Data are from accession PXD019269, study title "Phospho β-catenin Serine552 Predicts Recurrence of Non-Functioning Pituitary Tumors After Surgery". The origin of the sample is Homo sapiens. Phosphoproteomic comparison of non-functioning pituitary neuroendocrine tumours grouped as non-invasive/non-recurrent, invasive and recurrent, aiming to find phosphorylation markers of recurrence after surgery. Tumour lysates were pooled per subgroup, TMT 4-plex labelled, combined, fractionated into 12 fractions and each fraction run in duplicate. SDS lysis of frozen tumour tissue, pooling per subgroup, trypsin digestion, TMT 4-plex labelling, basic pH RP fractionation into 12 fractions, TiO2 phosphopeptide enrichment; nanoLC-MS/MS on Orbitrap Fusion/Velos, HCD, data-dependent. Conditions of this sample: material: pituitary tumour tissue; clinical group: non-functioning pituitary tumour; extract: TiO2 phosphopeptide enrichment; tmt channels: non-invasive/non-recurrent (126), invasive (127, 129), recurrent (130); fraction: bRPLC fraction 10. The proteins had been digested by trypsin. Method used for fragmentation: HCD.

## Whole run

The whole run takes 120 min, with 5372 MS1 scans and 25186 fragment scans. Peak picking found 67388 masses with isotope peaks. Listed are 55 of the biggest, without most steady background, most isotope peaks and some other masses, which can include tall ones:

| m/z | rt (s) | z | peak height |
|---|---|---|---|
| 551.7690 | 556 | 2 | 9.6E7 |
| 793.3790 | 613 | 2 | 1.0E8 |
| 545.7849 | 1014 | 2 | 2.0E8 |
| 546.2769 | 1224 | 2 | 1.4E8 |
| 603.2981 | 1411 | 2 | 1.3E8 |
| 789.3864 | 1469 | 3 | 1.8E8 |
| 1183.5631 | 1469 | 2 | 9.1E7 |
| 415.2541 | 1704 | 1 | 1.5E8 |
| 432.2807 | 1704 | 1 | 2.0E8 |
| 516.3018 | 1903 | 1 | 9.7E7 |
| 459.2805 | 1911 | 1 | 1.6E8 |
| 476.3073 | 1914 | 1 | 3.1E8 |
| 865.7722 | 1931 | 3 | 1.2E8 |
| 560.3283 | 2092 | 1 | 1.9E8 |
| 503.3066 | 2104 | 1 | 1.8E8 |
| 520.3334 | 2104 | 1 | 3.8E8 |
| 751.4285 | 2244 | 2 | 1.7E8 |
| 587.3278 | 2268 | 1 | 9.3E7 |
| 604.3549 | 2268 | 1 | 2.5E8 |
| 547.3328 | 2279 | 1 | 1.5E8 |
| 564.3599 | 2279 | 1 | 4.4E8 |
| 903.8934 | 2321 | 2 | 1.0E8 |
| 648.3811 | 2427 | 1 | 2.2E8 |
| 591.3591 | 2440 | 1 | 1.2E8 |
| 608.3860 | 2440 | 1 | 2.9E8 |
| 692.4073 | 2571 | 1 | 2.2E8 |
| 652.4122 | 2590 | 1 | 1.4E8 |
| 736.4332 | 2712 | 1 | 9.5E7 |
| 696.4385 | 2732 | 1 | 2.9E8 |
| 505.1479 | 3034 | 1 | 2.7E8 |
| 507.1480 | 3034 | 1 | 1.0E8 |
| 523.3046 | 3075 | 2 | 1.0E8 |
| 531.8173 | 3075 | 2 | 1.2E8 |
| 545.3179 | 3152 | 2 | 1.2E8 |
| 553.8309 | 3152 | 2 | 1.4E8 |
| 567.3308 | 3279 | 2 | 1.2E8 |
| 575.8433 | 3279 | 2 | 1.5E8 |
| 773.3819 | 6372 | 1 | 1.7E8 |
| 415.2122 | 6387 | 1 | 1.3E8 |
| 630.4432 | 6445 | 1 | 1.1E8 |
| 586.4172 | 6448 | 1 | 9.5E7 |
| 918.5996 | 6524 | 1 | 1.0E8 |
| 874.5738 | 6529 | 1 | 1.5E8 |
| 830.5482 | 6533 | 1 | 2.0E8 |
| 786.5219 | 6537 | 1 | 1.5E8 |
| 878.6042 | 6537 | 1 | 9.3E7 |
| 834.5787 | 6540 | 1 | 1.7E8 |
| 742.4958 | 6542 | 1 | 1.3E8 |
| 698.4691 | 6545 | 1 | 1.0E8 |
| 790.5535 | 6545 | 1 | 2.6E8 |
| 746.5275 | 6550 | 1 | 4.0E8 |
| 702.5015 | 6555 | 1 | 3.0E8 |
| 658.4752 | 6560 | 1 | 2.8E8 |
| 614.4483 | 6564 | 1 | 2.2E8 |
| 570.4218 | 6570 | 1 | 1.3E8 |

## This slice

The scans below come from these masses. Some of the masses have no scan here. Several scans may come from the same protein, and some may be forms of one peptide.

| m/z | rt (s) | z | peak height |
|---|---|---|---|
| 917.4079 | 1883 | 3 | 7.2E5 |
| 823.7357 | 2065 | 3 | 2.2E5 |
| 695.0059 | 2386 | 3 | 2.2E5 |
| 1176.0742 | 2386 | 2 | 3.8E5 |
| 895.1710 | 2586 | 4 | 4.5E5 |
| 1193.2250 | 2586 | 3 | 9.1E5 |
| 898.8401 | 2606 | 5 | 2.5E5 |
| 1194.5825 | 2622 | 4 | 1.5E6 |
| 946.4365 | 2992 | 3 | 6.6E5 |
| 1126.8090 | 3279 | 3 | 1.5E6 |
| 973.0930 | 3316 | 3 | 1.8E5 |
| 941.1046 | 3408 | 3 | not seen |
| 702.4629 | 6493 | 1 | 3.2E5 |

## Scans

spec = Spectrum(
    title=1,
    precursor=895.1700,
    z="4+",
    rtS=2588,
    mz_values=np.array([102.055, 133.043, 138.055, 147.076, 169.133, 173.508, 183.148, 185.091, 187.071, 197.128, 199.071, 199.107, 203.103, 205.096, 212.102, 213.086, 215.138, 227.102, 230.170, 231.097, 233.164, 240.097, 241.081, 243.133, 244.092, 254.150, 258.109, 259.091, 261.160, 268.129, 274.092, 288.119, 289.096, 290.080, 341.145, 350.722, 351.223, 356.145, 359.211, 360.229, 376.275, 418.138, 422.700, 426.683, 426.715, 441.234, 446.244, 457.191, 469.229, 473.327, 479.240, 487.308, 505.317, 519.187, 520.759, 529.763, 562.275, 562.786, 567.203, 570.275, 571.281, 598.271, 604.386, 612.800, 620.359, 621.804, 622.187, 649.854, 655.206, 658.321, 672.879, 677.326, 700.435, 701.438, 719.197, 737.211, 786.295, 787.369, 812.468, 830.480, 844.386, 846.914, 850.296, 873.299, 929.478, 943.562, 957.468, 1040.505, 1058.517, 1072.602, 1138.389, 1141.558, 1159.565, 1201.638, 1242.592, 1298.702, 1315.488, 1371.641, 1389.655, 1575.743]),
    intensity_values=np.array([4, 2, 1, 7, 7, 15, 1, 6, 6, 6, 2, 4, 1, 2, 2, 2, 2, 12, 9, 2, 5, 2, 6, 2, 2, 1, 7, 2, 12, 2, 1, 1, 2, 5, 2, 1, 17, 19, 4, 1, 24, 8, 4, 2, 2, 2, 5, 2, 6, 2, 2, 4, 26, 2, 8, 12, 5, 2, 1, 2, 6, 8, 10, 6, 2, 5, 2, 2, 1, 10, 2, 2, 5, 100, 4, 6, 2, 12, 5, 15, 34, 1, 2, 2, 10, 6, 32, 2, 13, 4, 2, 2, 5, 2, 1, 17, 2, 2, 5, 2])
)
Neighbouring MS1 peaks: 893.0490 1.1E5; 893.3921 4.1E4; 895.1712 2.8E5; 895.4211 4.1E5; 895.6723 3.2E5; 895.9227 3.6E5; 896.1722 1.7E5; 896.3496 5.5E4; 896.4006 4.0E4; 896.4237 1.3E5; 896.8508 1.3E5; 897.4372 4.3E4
Likeliest peptide: [TMT6plex]-ESPDEGITTTEGEGEC[Carbamidomethyl]EQTPEELEPVEK[TMT6plex]
Estimated probability: 99%
Next best: nothing close
From: Microtubule-associated protein 1B (MAP1B, P46821)
Fragment annotation:
| m/z | ion |
|---|---|
| 102.055 | immonium E |
| 133.043 | immonium C(cam) |
| 169.133 | internal PV-CO |
| 185.091 | internal SP |
| 187.071 | internal EG |
| 197.128 | internal PV |
| 199.107 | internal TP |
| 203.103 | internal TT |
| 213.086 | internal PD |
| 215.138 | internal IT |
| 227.102 | internal PE |
| 230.170 | cleaved tag |
| 231.097 | internal TE |
| 240.097 | internal EQ-H2O |
| 241.081 | internal EE-H2O |
| 243.133 | internal EL |
| 244.092 | internal GEG |
| 258.109 | internal EQ |
| 259.091 | internal EE |
| 288.119 | internal TEG |
| 290.080 | internal EC[Carbamidomethyl] |
| 351.223 | y4^2 |
| 356.145 | internal PEE |
| 359.211 | b1 |
| 376.275 | y1 |
| 418.138 | internal C[Carbamidomethyl]EQ |
| 446.244 | b2 |
| 457.191 | internal TPEE |
| 469.229 | internal PEEL |
| 487.308 | y2-H2O |
| 505.317 | y2 |
| 519.187 | internal C[Carbamidomethyl]EQT |
| 598.271 | internal PEELE |
| 604.386 | y3 |
| 649.854 | y9^2 |
| 658.321 | b4 |
| 701.438 | y4 |
| 787.369 | b5 |
| 812.468 | y5-H2O |
| 830.480 | y5 |
| 844.386 | b6 |
| 929.478 | a7 |
| 943.562 | y6 |
| 957.468 | b7 |
| 1040.505 | b8-H2O |
| 1058.517 | b8 |
| 1072.602 | y7 |
| 1141.558 | b9-H2O |
| 1159.565 | b9 |
| 1201.638 | y8 |
| 1242.592 | b10-H2O |
| 1298.702 | y9 |
| 1371.641 | b11-H2O |
| 1389.655 | b11 |

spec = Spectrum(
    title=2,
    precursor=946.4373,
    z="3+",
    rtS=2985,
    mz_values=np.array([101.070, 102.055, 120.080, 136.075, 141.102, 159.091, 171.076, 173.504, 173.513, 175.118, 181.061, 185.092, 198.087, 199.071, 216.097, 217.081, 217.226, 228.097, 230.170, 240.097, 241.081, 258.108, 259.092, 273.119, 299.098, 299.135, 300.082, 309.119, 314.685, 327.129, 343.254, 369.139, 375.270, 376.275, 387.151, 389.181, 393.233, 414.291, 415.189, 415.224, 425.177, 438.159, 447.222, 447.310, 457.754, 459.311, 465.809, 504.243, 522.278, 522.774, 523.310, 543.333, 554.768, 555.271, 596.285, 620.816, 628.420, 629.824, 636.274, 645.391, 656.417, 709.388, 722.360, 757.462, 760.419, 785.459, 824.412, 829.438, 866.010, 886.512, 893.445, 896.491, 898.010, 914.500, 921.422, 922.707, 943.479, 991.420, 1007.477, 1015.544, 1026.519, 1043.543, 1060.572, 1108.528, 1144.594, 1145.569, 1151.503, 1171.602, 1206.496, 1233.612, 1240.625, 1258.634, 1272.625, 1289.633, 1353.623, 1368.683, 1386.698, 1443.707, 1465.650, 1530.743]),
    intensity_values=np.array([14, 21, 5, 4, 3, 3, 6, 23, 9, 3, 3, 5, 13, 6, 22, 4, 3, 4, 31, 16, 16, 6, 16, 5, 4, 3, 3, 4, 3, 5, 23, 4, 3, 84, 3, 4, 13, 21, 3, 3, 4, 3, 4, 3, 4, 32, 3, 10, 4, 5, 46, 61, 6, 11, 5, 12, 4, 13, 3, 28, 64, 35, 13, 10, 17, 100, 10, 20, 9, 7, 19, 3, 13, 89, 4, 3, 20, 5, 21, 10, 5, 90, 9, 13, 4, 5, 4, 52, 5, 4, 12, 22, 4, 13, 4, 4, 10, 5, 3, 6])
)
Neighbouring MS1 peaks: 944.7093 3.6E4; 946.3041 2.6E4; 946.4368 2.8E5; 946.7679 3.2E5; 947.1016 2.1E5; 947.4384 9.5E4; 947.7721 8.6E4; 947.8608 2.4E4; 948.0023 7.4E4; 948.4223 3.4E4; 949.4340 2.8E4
Likeliest peptide: [TMT6plex]-IAELEEEQSQGSTTNS[Phospho]DWM[Oxidation]K[TMT6plex]
Estimated probability: 99%
Next best: nothing close
From: Microtubule-associated protein 1B (MAP1B, P46821)
Fragment annotation:
| m/z | ion |
|---|---|
| 101.070 | immonium Q |
| 102.055 | immonium E |
| 159.091 | immonium W |
| 198.087 | internal QS-H2O |
| 216.097 | internal QS |
| 230.170 | cleaved tag |
| 240.097 | internal EQ-H2O |
| 241.081 | internal EE-H2O |
| 258.108 | internal EQ |
| 259.092 | internal EE |
| 273.119 | internal SQG |
| 343.254 | b1 |
| 369.139 | internal EEQ-H2O |
| 376.275 | y1 |
| 387.151 | internal EEQ |
| 414.291 | b2 |
| 447.222 | y5-H3PO4^2 |
| 459.311 | y2-CH4SO |
| 504.243 | y6-H3PO4^2 |
| 523.310 | y2 |
| 543.333 | b3 |
| 554.768 | y7-H3PO4^2 |
| 628.420 | a4 |
| 645.391 | y3-CH4SO |
| 656.417 | b4 |
| 709.388 | y3 |
| 757.462 | a5 |
| 760.419 | y4-CH4SO |
| 785.459 | b5 |
| 824.412 | y4 |
| 886.512 | a6 |
| 893.445 | y5-H3PO4 |
| 896.491 | b6-H2O |
| 914.500 | b6 |
| 991.420 | y5 |
| 1007.477 | y6-H3PO4 |
| 1015.544 | a7 |
| 1043.543 | b7 |
| 1108.528 | y7-H3PO4 |
| 1171.602 | b8 |
| 1206.496 | y7 |
| 1240.625 | b9-H2O |
| 1258.634 | b9 |
| 1353.623 | y10-H3PO4 |
| 1368.683 | b10-H2O |
| 1386.698 | b10 |
| 1443.707 | b11 |
| 1530.743 | b12 |

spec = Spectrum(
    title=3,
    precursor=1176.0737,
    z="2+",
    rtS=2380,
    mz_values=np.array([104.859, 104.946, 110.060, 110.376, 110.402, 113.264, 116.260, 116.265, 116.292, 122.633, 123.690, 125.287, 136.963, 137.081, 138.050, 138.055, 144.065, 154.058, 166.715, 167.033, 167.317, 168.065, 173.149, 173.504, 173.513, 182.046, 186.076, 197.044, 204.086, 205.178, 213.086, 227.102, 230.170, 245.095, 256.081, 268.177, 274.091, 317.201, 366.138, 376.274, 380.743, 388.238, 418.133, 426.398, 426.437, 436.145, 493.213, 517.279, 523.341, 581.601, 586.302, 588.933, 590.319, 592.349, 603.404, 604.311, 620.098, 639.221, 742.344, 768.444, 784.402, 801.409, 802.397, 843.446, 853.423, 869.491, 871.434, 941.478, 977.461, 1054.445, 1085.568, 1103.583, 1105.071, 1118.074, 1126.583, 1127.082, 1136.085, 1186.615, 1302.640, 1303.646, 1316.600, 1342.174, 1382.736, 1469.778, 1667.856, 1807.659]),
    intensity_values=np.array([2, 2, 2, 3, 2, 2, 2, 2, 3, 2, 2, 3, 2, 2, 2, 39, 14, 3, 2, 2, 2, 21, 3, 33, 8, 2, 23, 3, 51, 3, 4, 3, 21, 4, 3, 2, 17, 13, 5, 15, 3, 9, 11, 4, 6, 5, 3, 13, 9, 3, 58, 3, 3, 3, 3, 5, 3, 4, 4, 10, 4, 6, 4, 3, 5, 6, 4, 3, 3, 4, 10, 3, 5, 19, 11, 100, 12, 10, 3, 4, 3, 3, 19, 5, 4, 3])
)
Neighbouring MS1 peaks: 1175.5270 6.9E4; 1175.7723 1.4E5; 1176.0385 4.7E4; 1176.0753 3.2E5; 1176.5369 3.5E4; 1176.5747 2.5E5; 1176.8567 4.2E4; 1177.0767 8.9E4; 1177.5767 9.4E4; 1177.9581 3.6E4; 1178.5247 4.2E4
Likeliest peptide: [TMT6plex]-SAES[Phospho]PTSPVTSETGSTFK[TMT6plex]
Estimated probability: 65%
Next best: [TMT6plex]-SAESPT[Phospho]SPVTSETGSTFK[TMT6plex], probability 20%; [TMT6plex]-SAESPTS[Phospho]PVTSETGSTFK[TMT6plex], probability 10%
The doubt is over which residue is modified.
From: A-kinase anchor protein 12 (AKAP12, Q02952)
Fragment annotation for the first candidate:
| m/z | ion |
|---|---|
| 230.170 | cleaved tag |
| 317.201 | b1 |
| 376.274 | y1 |
| 388.238 | b2 |
| 517.279 | b3 |
| 523.341 | y2 |
| 586.302 | b4-H3PO4 |
| 768.444 | y5 |
| 784.402 | b6-H3PO4 |
| 869.491 | y6 |
| 871.434 | b7-H3PO4 |
| 1085.568 | y8 |
| 1127.082 | parent-H3PO4^2 |
| 1186.615 | y9 |
| 1382.736 | y11 |
| 1469.778 | y12 |
| 1667.856 | y14 |

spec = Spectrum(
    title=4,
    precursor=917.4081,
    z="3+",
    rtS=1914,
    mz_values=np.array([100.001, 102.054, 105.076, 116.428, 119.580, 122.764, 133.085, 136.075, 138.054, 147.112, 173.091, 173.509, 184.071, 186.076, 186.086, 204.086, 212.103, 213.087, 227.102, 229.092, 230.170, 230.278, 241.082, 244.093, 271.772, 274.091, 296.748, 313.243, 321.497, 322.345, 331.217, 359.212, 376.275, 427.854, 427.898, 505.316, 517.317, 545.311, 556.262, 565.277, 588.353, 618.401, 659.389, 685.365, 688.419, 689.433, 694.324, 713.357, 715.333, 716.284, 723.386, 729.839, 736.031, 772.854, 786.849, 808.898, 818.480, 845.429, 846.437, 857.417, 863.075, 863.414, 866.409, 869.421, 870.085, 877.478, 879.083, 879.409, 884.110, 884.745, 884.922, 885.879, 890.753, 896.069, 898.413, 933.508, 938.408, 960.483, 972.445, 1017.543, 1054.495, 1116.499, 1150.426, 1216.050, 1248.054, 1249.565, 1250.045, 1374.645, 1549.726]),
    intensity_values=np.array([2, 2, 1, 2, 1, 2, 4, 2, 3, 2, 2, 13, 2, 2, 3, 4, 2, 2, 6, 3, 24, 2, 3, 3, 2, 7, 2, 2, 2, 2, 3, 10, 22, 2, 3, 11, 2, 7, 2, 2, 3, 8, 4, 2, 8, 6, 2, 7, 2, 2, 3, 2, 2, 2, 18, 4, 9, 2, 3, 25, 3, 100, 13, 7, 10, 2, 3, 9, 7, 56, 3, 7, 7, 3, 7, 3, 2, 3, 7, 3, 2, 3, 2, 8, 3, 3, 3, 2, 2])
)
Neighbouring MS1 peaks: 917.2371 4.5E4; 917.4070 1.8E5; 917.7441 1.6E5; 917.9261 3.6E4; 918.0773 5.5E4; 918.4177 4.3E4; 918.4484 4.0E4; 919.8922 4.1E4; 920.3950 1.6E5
Likeliest peptide: [TMT6plex]-ESVAS[Phospho]GDDRAEEDM[Oxidation]DEAIEK[TMT6plex]
Estimated probability: 98%
Next best: nothing close
From: Microtubule-associated protein 1B (MAP1B, P46821)
Fragment annotation:
| m/z | ion |
|---|---|
| 102.054 | immonium E |
| 230.170 | cleaved tag |
| 331.217 | a1 |
| 359.212 | b1 |
| 376.275 | y1 |
| 505.316 | y2 |
| 517.317 | a3 |
| 545.311 | b3 |
| 618.401 | y3 |
| 685.365 | b5-H3PO4 |
| 689.433 | y4 |
| 786.849 | b13-H3PO4^2 |
| 818.480 | y5 |
| 857.417 | b7-H3PO4 |
| 866.409 | y13-CH4SO^2 |
| 884.745 | parent-H3PO4^3 |
| 896.069 | parent-CH4SO^3 |
| 898.413 | y13^2 |
| 933.508 | y6 |
| 972.445 | b8-H3PO4 |

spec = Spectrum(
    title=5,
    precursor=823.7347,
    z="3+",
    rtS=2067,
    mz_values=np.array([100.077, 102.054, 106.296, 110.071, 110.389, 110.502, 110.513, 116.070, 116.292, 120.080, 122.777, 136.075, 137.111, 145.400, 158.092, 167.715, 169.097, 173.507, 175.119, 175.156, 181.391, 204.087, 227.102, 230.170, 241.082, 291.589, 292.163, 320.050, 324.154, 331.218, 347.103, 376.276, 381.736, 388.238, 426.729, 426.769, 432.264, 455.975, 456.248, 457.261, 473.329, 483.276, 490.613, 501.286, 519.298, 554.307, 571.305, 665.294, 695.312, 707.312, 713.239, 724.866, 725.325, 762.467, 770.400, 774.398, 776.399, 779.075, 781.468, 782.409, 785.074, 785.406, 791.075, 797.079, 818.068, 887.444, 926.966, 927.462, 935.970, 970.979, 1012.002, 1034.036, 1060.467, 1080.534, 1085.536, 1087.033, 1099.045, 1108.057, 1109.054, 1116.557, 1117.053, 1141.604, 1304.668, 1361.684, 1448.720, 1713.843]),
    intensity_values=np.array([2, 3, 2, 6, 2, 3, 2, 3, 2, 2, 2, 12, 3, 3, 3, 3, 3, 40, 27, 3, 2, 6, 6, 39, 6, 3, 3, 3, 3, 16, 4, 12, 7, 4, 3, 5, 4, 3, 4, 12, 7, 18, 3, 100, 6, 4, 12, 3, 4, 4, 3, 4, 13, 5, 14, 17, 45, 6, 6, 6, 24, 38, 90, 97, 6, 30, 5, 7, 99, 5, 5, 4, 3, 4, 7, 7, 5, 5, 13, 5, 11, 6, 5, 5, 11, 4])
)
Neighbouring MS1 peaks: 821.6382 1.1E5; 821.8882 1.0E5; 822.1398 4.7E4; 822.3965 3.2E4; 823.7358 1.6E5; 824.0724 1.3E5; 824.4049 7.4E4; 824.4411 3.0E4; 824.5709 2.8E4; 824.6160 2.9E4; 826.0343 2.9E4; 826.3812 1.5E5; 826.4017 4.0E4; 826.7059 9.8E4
Likeliest peptide: [TMT6plex]-TTS[Phospho]PPEVSGYSYEK[TMT6plex]TER
Estimated probability: 99%
Next best: nothing close
From: Microtubule-associated protein 1B (MAP1B, P46821)
Fragment annotation:
| m/z | ion |
|---|---|
| 102.054 | immonium E |
| 136.075 | immonium Y |
| 158.092 | y1-NH3 |
| 175.119 | y1 |
| 227.102 | internal PE |
| 230.170 | cleaved tag |
| 324.154 | internal PPE |
| 331.218 | b1 |
| 381.736 | y4^2 |
| 432.264 | b2 |
| 501.286 | b3-H3PO4 |
| 571.305 | y7^2 |
| 724.866 | y10^2 |
| 762.467 | y4 |
| 774.398 | y11^2 |
| 791.075 | parent-H3PO4^3 |
| 818.068 | parent-NH3^3 |
| 887.444 | y13^2 |
| 926.966 | y14-H2O^2 |
| 927.462 | y14-NH3^2 |
| 935.970 | y14^2 |
| 1141.604 | y7 |
| 1304.668 | y8 |
| 1361.684 | y9 |
| 1448.720 | y10 |

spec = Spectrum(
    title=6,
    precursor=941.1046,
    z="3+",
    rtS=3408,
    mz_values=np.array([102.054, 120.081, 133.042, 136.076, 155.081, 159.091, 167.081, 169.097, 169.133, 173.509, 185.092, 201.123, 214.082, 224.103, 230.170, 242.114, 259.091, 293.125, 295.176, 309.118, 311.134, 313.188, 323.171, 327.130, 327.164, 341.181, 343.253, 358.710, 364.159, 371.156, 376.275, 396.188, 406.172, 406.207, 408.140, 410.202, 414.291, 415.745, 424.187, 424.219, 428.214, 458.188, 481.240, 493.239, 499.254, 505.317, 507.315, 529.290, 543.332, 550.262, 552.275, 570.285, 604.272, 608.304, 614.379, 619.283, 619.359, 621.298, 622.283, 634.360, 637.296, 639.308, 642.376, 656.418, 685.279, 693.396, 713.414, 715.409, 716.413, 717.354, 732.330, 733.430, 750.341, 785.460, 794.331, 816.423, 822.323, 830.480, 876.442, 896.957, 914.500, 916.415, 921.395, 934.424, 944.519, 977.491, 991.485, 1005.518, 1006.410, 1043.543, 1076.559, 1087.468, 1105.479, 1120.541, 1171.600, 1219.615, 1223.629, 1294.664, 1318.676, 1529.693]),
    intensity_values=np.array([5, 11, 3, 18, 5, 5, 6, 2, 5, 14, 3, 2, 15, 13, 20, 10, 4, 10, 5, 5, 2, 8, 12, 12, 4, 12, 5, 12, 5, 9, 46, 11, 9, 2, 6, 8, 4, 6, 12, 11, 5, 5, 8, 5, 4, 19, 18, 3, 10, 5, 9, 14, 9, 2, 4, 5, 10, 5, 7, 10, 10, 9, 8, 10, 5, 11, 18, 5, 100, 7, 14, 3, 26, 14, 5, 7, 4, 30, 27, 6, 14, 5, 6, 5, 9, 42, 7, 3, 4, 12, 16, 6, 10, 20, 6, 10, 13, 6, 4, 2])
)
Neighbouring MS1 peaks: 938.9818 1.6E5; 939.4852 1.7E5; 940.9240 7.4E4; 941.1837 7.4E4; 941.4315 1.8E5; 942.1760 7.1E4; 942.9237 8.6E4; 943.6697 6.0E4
Against scan 2, this peptide measures about 16.00 Da lighter. The peaks in common include that scan's b2, b3, b4, b5, b6, b7, b8 and y1. Shifted by that mass: that scan's y2 to 507.315, y3 to 693.396.
Likeliest peptide: [TMT6plex]-IAELEEEQSQGSTTNS[Phospho]DWMK[TMT6plex]
Estimated probability: 75%
Next best: [TMT6plex]-IAELEEEQSQGS[Phospho]TTNSDWMK[TMT6plex], probability 5%; [TMT6plex]-IAELEEEQS[Phospho]QGSTTNSDWMK[TMT6plex], probability 5%
The doubt is over which residue is modified.
From: Microtubule-associated protein 1B (MAP1B, P46821)
Fragment annotation for the first candidate:
| m/z | ion |
|---|---|
| 102.054 | immonium E |
| 159.091 | immonium W |
| 230.170 | cleaved tag |
| 343.253 | b1 |
| 376.275 | y1 |
| 414.291 | b2 |
| 507.315 | y2 |
| 543.332 | b3 |
| 656.418 | b4 |
| 693.396 | y3 |
| 785.460 | b5 |
| 914.500 | b6 |
| 991.485 | y6-H3PO4 |
| 1043.543 | b7 |
| 1171.600 | b8 |

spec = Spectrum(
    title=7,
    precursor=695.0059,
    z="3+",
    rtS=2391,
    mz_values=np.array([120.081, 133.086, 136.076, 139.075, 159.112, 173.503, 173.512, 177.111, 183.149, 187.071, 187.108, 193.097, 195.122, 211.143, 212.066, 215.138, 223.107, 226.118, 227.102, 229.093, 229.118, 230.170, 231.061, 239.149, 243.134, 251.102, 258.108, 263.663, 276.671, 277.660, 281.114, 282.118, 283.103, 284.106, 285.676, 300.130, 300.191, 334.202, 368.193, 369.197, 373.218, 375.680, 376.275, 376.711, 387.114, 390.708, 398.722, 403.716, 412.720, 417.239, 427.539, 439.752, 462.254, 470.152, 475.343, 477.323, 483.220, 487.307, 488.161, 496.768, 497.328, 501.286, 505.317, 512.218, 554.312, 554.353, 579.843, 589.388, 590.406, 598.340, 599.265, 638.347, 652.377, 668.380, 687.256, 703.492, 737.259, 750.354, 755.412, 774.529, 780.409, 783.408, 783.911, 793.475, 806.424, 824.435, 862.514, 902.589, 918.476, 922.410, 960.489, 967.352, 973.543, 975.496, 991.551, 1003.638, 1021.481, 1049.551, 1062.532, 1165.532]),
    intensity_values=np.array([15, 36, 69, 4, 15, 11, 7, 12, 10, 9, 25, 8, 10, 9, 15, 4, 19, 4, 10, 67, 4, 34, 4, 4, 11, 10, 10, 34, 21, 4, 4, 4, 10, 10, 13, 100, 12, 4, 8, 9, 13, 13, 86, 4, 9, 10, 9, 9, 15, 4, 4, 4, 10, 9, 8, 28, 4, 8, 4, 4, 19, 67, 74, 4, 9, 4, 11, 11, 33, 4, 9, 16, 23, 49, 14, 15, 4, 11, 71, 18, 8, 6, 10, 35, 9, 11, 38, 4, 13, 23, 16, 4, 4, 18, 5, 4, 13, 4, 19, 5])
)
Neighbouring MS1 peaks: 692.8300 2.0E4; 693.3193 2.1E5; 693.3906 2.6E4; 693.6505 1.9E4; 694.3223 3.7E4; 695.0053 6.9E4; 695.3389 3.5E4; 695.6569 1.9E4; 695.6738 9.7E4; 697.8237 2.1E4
Relative to scan 5, the neutral mass is about 386.19 Da lighter. Moved by the same mass: scan 5's y4 to 376.275 (y1 here), y7 to 755.412 (y4 here), y8 to 918.476 (y5 here), y9 to 975.496 (y6 here), y10 to 1062.532 (y7 here).
Likeliest peptide: [TMT6plex]-TTS[Phospho]PPEVSGYSYEK[TMT6plex]
Estimated probability: 80%
Next best: [TMT6plex]-TT[Phospho]SPPEVSGYSYEK[TMT6plex], probability 15%
The doubt is over which residue is modified.
From: Microtubule-associated protein 1B (MAP1B, P46821)
Fragment annotation for the first candidate:
| m/z | ion |
|---|---|
| 136.076 | immonium Y |
| 230.170 | cleaved tag |
| 376.275 | y1 |
| 487.307 | y2-H2O |
| 501.286 | b3-H3PO4 |
| 505.317 | y2 |
| 598.340 | b4-H3PO4 |
| 599.265 | b3 |
| 668.380 | y3 |
| 755.412 | y4 |
| 824.435 | b6-H3PO4 |
| 918.476 | y5 |
| 922.410 | b6 |
| 975.496 | y6 |
| 1021.481 | b7 |
| 1062.532 | y7 |
| 1165.532 | b9 |

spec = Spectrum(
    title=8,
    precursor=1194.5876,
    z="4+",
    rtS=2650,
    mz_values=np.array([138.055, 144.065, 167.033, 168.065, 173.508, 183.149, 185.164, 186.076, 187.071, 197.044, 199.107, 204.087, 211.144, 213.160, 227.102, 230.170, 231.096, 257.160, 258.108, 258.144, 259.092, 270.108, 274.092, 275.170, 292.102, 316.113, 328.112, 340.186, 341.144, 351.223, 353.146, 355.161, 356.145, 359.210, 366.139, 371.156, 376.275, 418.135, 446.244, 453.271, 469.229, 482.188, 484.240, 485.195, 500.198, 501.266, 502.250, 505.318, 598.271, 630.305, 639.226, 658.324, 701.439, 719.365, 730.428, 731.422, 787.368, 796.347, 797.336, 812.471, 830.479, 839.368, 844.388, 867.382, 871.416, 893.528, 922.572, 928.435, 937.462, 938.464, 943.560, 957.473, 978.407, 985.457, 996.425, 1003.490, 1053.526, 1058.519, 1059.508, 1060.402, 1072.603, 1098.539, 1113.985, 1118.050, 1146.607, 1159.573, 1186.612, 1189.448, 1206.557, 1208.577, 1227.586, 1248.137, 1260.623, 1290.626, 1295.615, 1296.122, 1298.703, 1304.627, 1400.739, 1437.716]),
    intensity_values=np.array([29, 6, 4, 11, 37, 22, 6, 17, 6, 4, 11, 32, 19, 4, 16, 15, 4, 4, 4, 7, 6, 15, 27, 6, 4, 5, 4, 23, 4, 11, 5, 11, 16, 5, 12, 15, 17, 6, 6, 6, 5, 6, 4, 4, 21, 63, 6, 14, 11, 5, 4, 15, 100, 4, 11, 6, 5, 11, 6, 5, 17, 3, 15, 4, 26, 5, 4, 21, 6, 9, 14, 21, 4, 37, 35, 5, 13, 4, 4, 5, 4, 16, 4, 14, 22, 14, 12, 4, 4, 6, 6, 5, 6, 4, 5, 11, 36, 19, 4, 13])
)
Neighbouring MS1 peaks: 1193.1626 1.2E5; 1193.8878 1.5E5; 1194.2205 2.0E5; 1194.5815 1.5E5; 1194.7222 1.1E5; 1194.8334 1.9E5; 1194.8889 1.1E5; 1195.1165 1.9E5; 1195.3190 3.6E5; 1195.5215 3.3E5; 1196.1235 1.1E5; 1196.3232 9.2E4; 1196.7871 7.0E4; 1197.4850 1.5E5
Likeliest peptide: [TMT6plex]-EREVTK[TMT6plex]GPAESPDEGITTTEGEGEC[Carbamidomethyl]EQTPEELEPVEK[TMT6plex] with an M+1 precursor
Estimated probability: 60%
Next best: nothing close
From: Microtubule-associated protein 1B (MAP1B, P46821), if the peptide is right
Fragment annotation:
| m/z | ion |
|---|---|
| 230.170 | cleaved tag |
| 351.223 | y4^2 |
| 359.210 | b1 |
| 376.275 | y1 |
| 505.318 | y2 |
| 701.439 | y4 |
| 812.471 | y5-H2O |
| 830.479 | y5 |
| 943.560 | y6 |
| 1072.603 | y7 |
| 1298.703 | y9 |

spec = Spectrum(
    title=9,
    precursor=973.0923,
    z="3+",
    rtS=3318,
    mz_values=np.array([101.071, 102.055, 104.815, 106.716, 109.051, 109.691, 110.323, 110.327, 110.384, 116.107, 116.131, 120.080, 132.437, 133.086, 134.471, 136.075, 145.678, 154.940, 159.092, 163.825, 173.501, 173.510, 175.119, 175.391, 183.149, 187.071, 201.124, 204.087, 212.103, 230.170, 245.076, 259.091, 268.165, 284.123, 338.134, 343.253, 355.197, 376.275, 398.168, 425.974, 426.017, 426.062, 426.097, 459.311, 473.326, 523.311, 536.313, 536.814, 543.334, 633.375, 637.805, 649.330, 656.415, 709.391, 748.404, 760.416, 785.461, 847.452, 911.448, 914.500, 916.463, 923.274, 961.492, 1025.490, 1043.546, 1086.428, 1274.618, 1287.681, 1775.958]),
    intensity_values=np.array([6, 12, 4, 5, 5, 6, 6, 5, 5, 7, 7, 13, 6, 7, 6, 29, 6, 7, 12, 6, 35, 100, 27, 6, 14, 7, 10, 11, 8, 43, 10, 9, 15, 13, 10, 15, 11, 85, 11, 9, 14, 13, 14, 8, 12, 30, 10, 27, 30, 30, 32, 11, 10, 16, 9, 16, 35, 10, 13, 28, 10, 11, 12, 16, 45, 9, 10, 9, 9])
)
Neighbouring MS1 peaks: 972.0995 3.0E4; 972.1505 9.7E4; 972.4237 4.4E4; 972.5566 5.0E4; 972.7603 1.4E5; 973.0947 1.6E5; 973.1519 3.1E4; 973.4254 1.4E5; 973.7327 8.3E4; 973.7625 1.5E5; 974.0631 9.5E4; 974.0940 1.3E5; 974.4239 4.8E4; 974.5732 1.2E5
Likeliest peptide: [TMT6plex]-IAELEEEQS[Phospho]QGS[Phospho]TTNSDWM[Oxidation]K[TMT6plex]
Estimated probability: 45%
Next best: [TMT6plex]-IAELEEEQS[Phospho]QGST[Phospho]TNSDWM[Oxidation]K[TMT6plex], probability 15%; [TMT6plex]-IAELEEEQSQGS[Phospho]T[Phospho]TNSDWM[Oxidation]K[TMT6plex], probability 15%; [TMT6plex]-IAELEEEQSQGS[Phospho]TT[Phospho]NSDWM[Oxidation]K[TMT6plex], probability 10%
The doubt is over which residue is modified.
From: Microtubule-associated protein 1B (MAP1B, P46821)
Fragment annotation for the first candidate:
| m/z | ion |
|---|---|
| 101.071 | immonium Q |
| 102.055 | immonium E |
| 159.092 | immonium W |
| 230.170 | cleaved tag |
| 343.253 | b1 |
| 355.197 | y3^2 |
| 376.275 | y1 |
| 459.311 | y2-CH4SO |
| 523.311 | y2 |
| 543.334 | b3 |
| 656.415 | b4 |
| 709.391 | y3 |
| 760.416 | y4-CH4SO |
| 785.461 | b5 |
| 847.452 | y5-CH4SO |
| 911.448 | y5 |
| 914.500 | b6 |
| 961.492 | y6-CH4SO |
| 1025.490 | y6 |
| 1043.546 | b7 |

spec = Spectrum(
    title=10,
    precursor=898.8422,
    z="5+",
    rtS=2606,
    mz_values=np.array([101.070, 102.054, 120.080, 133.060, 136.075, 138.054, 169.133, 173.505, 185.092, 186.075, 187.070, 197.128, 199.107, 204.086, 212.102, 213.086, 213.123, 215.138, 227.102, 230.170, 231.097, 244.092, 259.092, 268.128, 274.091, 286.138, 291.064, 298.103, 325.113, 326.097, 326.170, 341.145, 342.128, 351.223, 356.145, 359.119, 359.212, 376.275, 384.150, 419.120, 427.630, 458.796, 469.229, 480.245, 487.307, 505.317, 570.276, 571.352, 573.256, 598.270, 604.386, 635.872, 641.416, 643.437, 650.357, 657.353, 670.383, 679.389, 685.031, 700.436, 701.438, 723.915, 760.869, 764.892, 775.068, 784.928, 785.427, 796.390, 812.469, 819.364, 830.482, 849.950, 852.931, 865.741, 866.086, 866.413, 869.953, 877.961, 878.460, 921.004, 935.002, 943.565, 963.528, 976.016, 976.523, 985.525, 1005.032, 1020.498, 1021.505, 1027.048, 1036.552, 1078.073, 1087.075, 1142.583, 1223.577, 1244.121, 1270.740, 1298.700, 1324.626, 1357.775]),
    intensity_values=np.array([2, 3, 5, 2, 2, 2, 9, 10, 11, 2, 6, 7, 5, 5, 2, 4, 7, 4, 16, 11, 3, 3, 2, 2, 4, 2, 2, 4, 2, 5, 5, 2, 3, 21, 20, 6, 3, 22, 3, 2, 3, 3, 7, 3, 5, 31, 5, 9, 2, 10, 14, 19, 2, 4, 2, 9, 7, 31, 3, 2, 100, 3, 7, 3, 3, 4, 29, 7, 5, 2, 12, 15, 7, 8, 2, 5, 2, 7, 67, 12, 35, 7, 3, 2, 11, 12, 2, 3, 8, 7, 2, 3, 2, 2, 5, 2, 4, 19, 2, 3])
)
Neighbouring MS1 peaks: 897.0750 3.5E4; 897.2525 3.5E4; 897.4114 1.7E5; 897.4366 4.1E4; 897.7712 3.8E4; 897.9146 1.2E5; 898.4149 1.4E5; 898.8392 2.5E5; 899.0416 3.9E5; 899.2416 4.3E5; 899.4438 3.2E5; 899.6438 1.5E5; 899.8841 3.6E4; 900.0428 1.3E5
Likeliest peptide: [TMT6plex]-EVTK[TMT6plex]GPAESPDEGITTTEGEGEC[Carbamidomethyl]EQTPEELEPVEK[TMT6plex] with an M+1 precursor
Estimated probability: 90%
Next best: [TMT6plex]-EVTK[TMT6plex]GPAESPDEGITTTEGEGEC[Carbamidomethyl]EQ[Deamidated]TPEELEPVEK[TMT6plex], probability 10%
The extra dalton could be deamidation or an isotope peak.
From: Microtubule-associated protein 1B (MAP1B, P46821)
Fragment annotation for the first candidate:
| m/z | ion |
|---|---|
| 101.070 | immonium Q |
| 102.054 | immonium E |
| 169.133 | internal PV-CO |
| 185.092 | internal SP |
| 187.070 | internal EG |
| 197.128 | internal PV |
| 199.107 | internal TP |
| 213.086 | internal PD |
| 215.138 | internal IT |
| 227.102 | internal PE |
| 230.170 | cleaved tag |
| 231.097 | internal TE |
| 244.092 | internal GEG |
| 259.092 | internal EE |
| 326.170 | internal EPV |
| 342.128 | internal PDE |
| 351.223 | y4^2 |
| 356.145 | internal PEE |
| 359.212 | b1 |
| 376.275 | y1 |
| 419.120 | internal EC[Carbamidomethyl]E |
| 458.796 | b4^2 |
| 469.229 | internal PEEL |
| 487.307 | b5^2 |
| 505.317 | y2 |
| 571.352 | b7^2 |
| 598.270 | internal PEELE |
| 604.386 | y3 |
| 635.872 | b8^2 |
| 670.383 | b9-H2O^2 |
| 679.389 | b9^2 |
| 701.438 | y4 |
| 785.427 | b11^2 |
| 812.469 | y5-H2O |
| 830.482 | y5 |
| 849.950 | b12^2 |
| 869.953 | b13-NH3^2 |
| 878.460 | b13^2 |
| 935.002 | b14^2 |
| 943.565 | y6 |
| 976.523 | b15-H2O^2 |
| 985.525 | b15^2 |
| 1027.048 | b16-H2O^2 |
| 1142.583 | b18-NH3^2 |
| 1244.121 | b20^2 |
| 1270.740 | b8 |
| 1298.700 | y9 |
| 1357.775 | b9 |

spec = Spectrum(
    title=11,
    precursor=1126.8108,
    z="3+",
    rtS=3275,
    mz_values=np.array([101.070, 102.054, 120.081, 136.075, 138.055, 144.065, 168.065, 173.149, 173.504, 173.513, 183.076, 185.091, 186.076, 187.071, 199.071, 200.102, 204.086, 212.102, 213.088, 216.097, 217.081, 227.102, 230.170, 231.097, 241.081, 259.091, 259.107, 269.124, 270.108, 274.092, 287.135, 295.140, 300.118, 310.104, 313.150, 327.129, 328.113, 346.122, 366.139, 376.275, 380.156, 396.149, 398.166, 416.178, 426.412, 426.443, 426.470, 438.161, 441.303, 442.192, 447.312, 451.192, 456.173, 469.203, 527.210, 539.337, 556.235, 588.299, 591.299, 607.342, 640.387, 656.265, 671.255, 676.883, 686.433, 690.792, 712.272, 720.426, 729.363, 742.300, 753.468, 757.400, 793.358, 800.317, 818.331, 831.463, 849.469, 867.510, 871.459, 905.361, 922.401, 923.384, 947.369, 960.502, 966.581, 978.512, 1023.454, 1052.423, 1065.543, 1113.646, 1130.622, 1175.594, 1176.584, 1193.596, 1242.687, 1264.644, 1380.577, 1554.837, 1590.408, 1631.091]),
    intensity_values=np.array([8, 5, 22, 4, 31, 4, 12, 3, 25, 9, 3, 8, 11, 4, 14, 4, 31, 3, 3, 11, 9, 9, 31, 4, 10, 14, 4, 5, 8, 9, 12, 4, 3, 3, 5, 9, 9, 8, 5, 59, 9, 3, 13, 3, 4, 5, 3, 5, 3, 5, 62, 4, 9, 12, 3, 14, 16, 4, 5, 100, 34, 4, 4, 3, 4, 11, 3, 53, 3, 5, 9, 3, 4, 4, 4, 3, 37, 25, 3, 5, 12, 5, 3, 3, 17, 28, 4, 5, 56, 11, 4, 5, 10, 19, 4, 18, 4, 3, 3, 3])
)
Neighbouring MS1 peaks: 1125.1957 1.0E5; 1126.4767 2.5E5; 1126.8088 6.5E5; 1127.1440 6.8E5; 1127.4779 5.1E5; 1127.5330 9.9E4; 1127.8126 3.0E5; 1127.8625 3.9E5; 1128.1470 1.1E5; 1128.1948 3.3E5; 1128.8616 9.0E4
Likeliest peptide: not identified

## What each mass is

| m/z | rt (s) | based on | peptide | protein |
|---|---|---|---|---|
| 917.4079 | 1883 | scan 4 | [TMT6plex]-ESVAS[Phospho]GDDRAEEDM[Oxidation]DEAIEK[TMT6plex] | MAP1B |
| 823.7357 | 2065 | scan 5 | [TMT6plex]-TTS[Phospho]PPEVSGYSYEK[TMT6plex]TER | MAP1B |
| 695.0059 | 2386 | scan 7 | [TMT6plex]-TTS[Phospho]PPEVSGYSYEK[TMT6plex] (site uncertain) | MAP1B |
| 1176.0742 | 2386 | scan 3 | [TMT6plex]-SAES[Phospho]PTSPVTSETGSTFK[TMT6plex] (site uncertain) | AKAP12 |
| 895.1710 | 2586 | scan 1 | [TMT6plex]-ESPDEGITTTEGEGEC[Carbamidomethyl]EQTPEELEPVEK[TMT6plex] | MAP1B |
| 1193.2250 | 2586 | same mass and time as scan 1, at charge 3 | [TMT6plex]-ESPDEGITTTEGEGEC[Carbamidomethyl]EQTPEELEPVEK[TMT6plex] | MAP1B |
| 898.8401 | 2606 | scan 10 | [TMT6plex]-EVTK[TMT6plex]GPAESPDEGITTTEGEGEC[Carbamidomethyl]EQTPEELEPVEK[TMT6plex] with an M+1 precursor | MAP1B |
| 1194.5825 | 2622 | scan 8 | [TMT6plex]-EREVTK[TMT6plex]GPAESPDEGITTTEGEGEC[Carbamidomethyl]EQTPEELEPVEK[TMT6plex] with an M+1 precursor (uncertain) | MAP1B, if the peptide is right |
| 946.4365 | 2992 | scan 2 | [TMT6plex]-IAELEEEQSQGSTTNS[Phospho]DWM[Oxidation]K[TMT6plex] | MAP1B |
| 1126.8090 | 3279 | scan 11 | unknown | - |
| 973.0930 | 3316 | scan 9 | [TMT6plex]-IAELEEEQS[Phospho]QGS[Phospho]TTNSDWM[Oxidation]K[TMT6plex] (site uncertain) | MAP1B |
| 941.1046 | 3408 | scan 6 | [TMT6plex]-IAELEEEQSQGSTTNS[Phospho]DWMK[TMT6plex] (site uncertain) | MAP1B |
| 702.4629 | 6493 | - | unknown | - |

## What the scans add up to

- Scans 1, 2, 4, 5, 6, 7, 9 and 10: 6 peptides of Microtubule-associated protein 1B (MAP1B, P46821). These scans cover residues 328-347, 883-917, 991-1010 and 1963-1979 of its 2468 residues. Scan 8 may belong here too.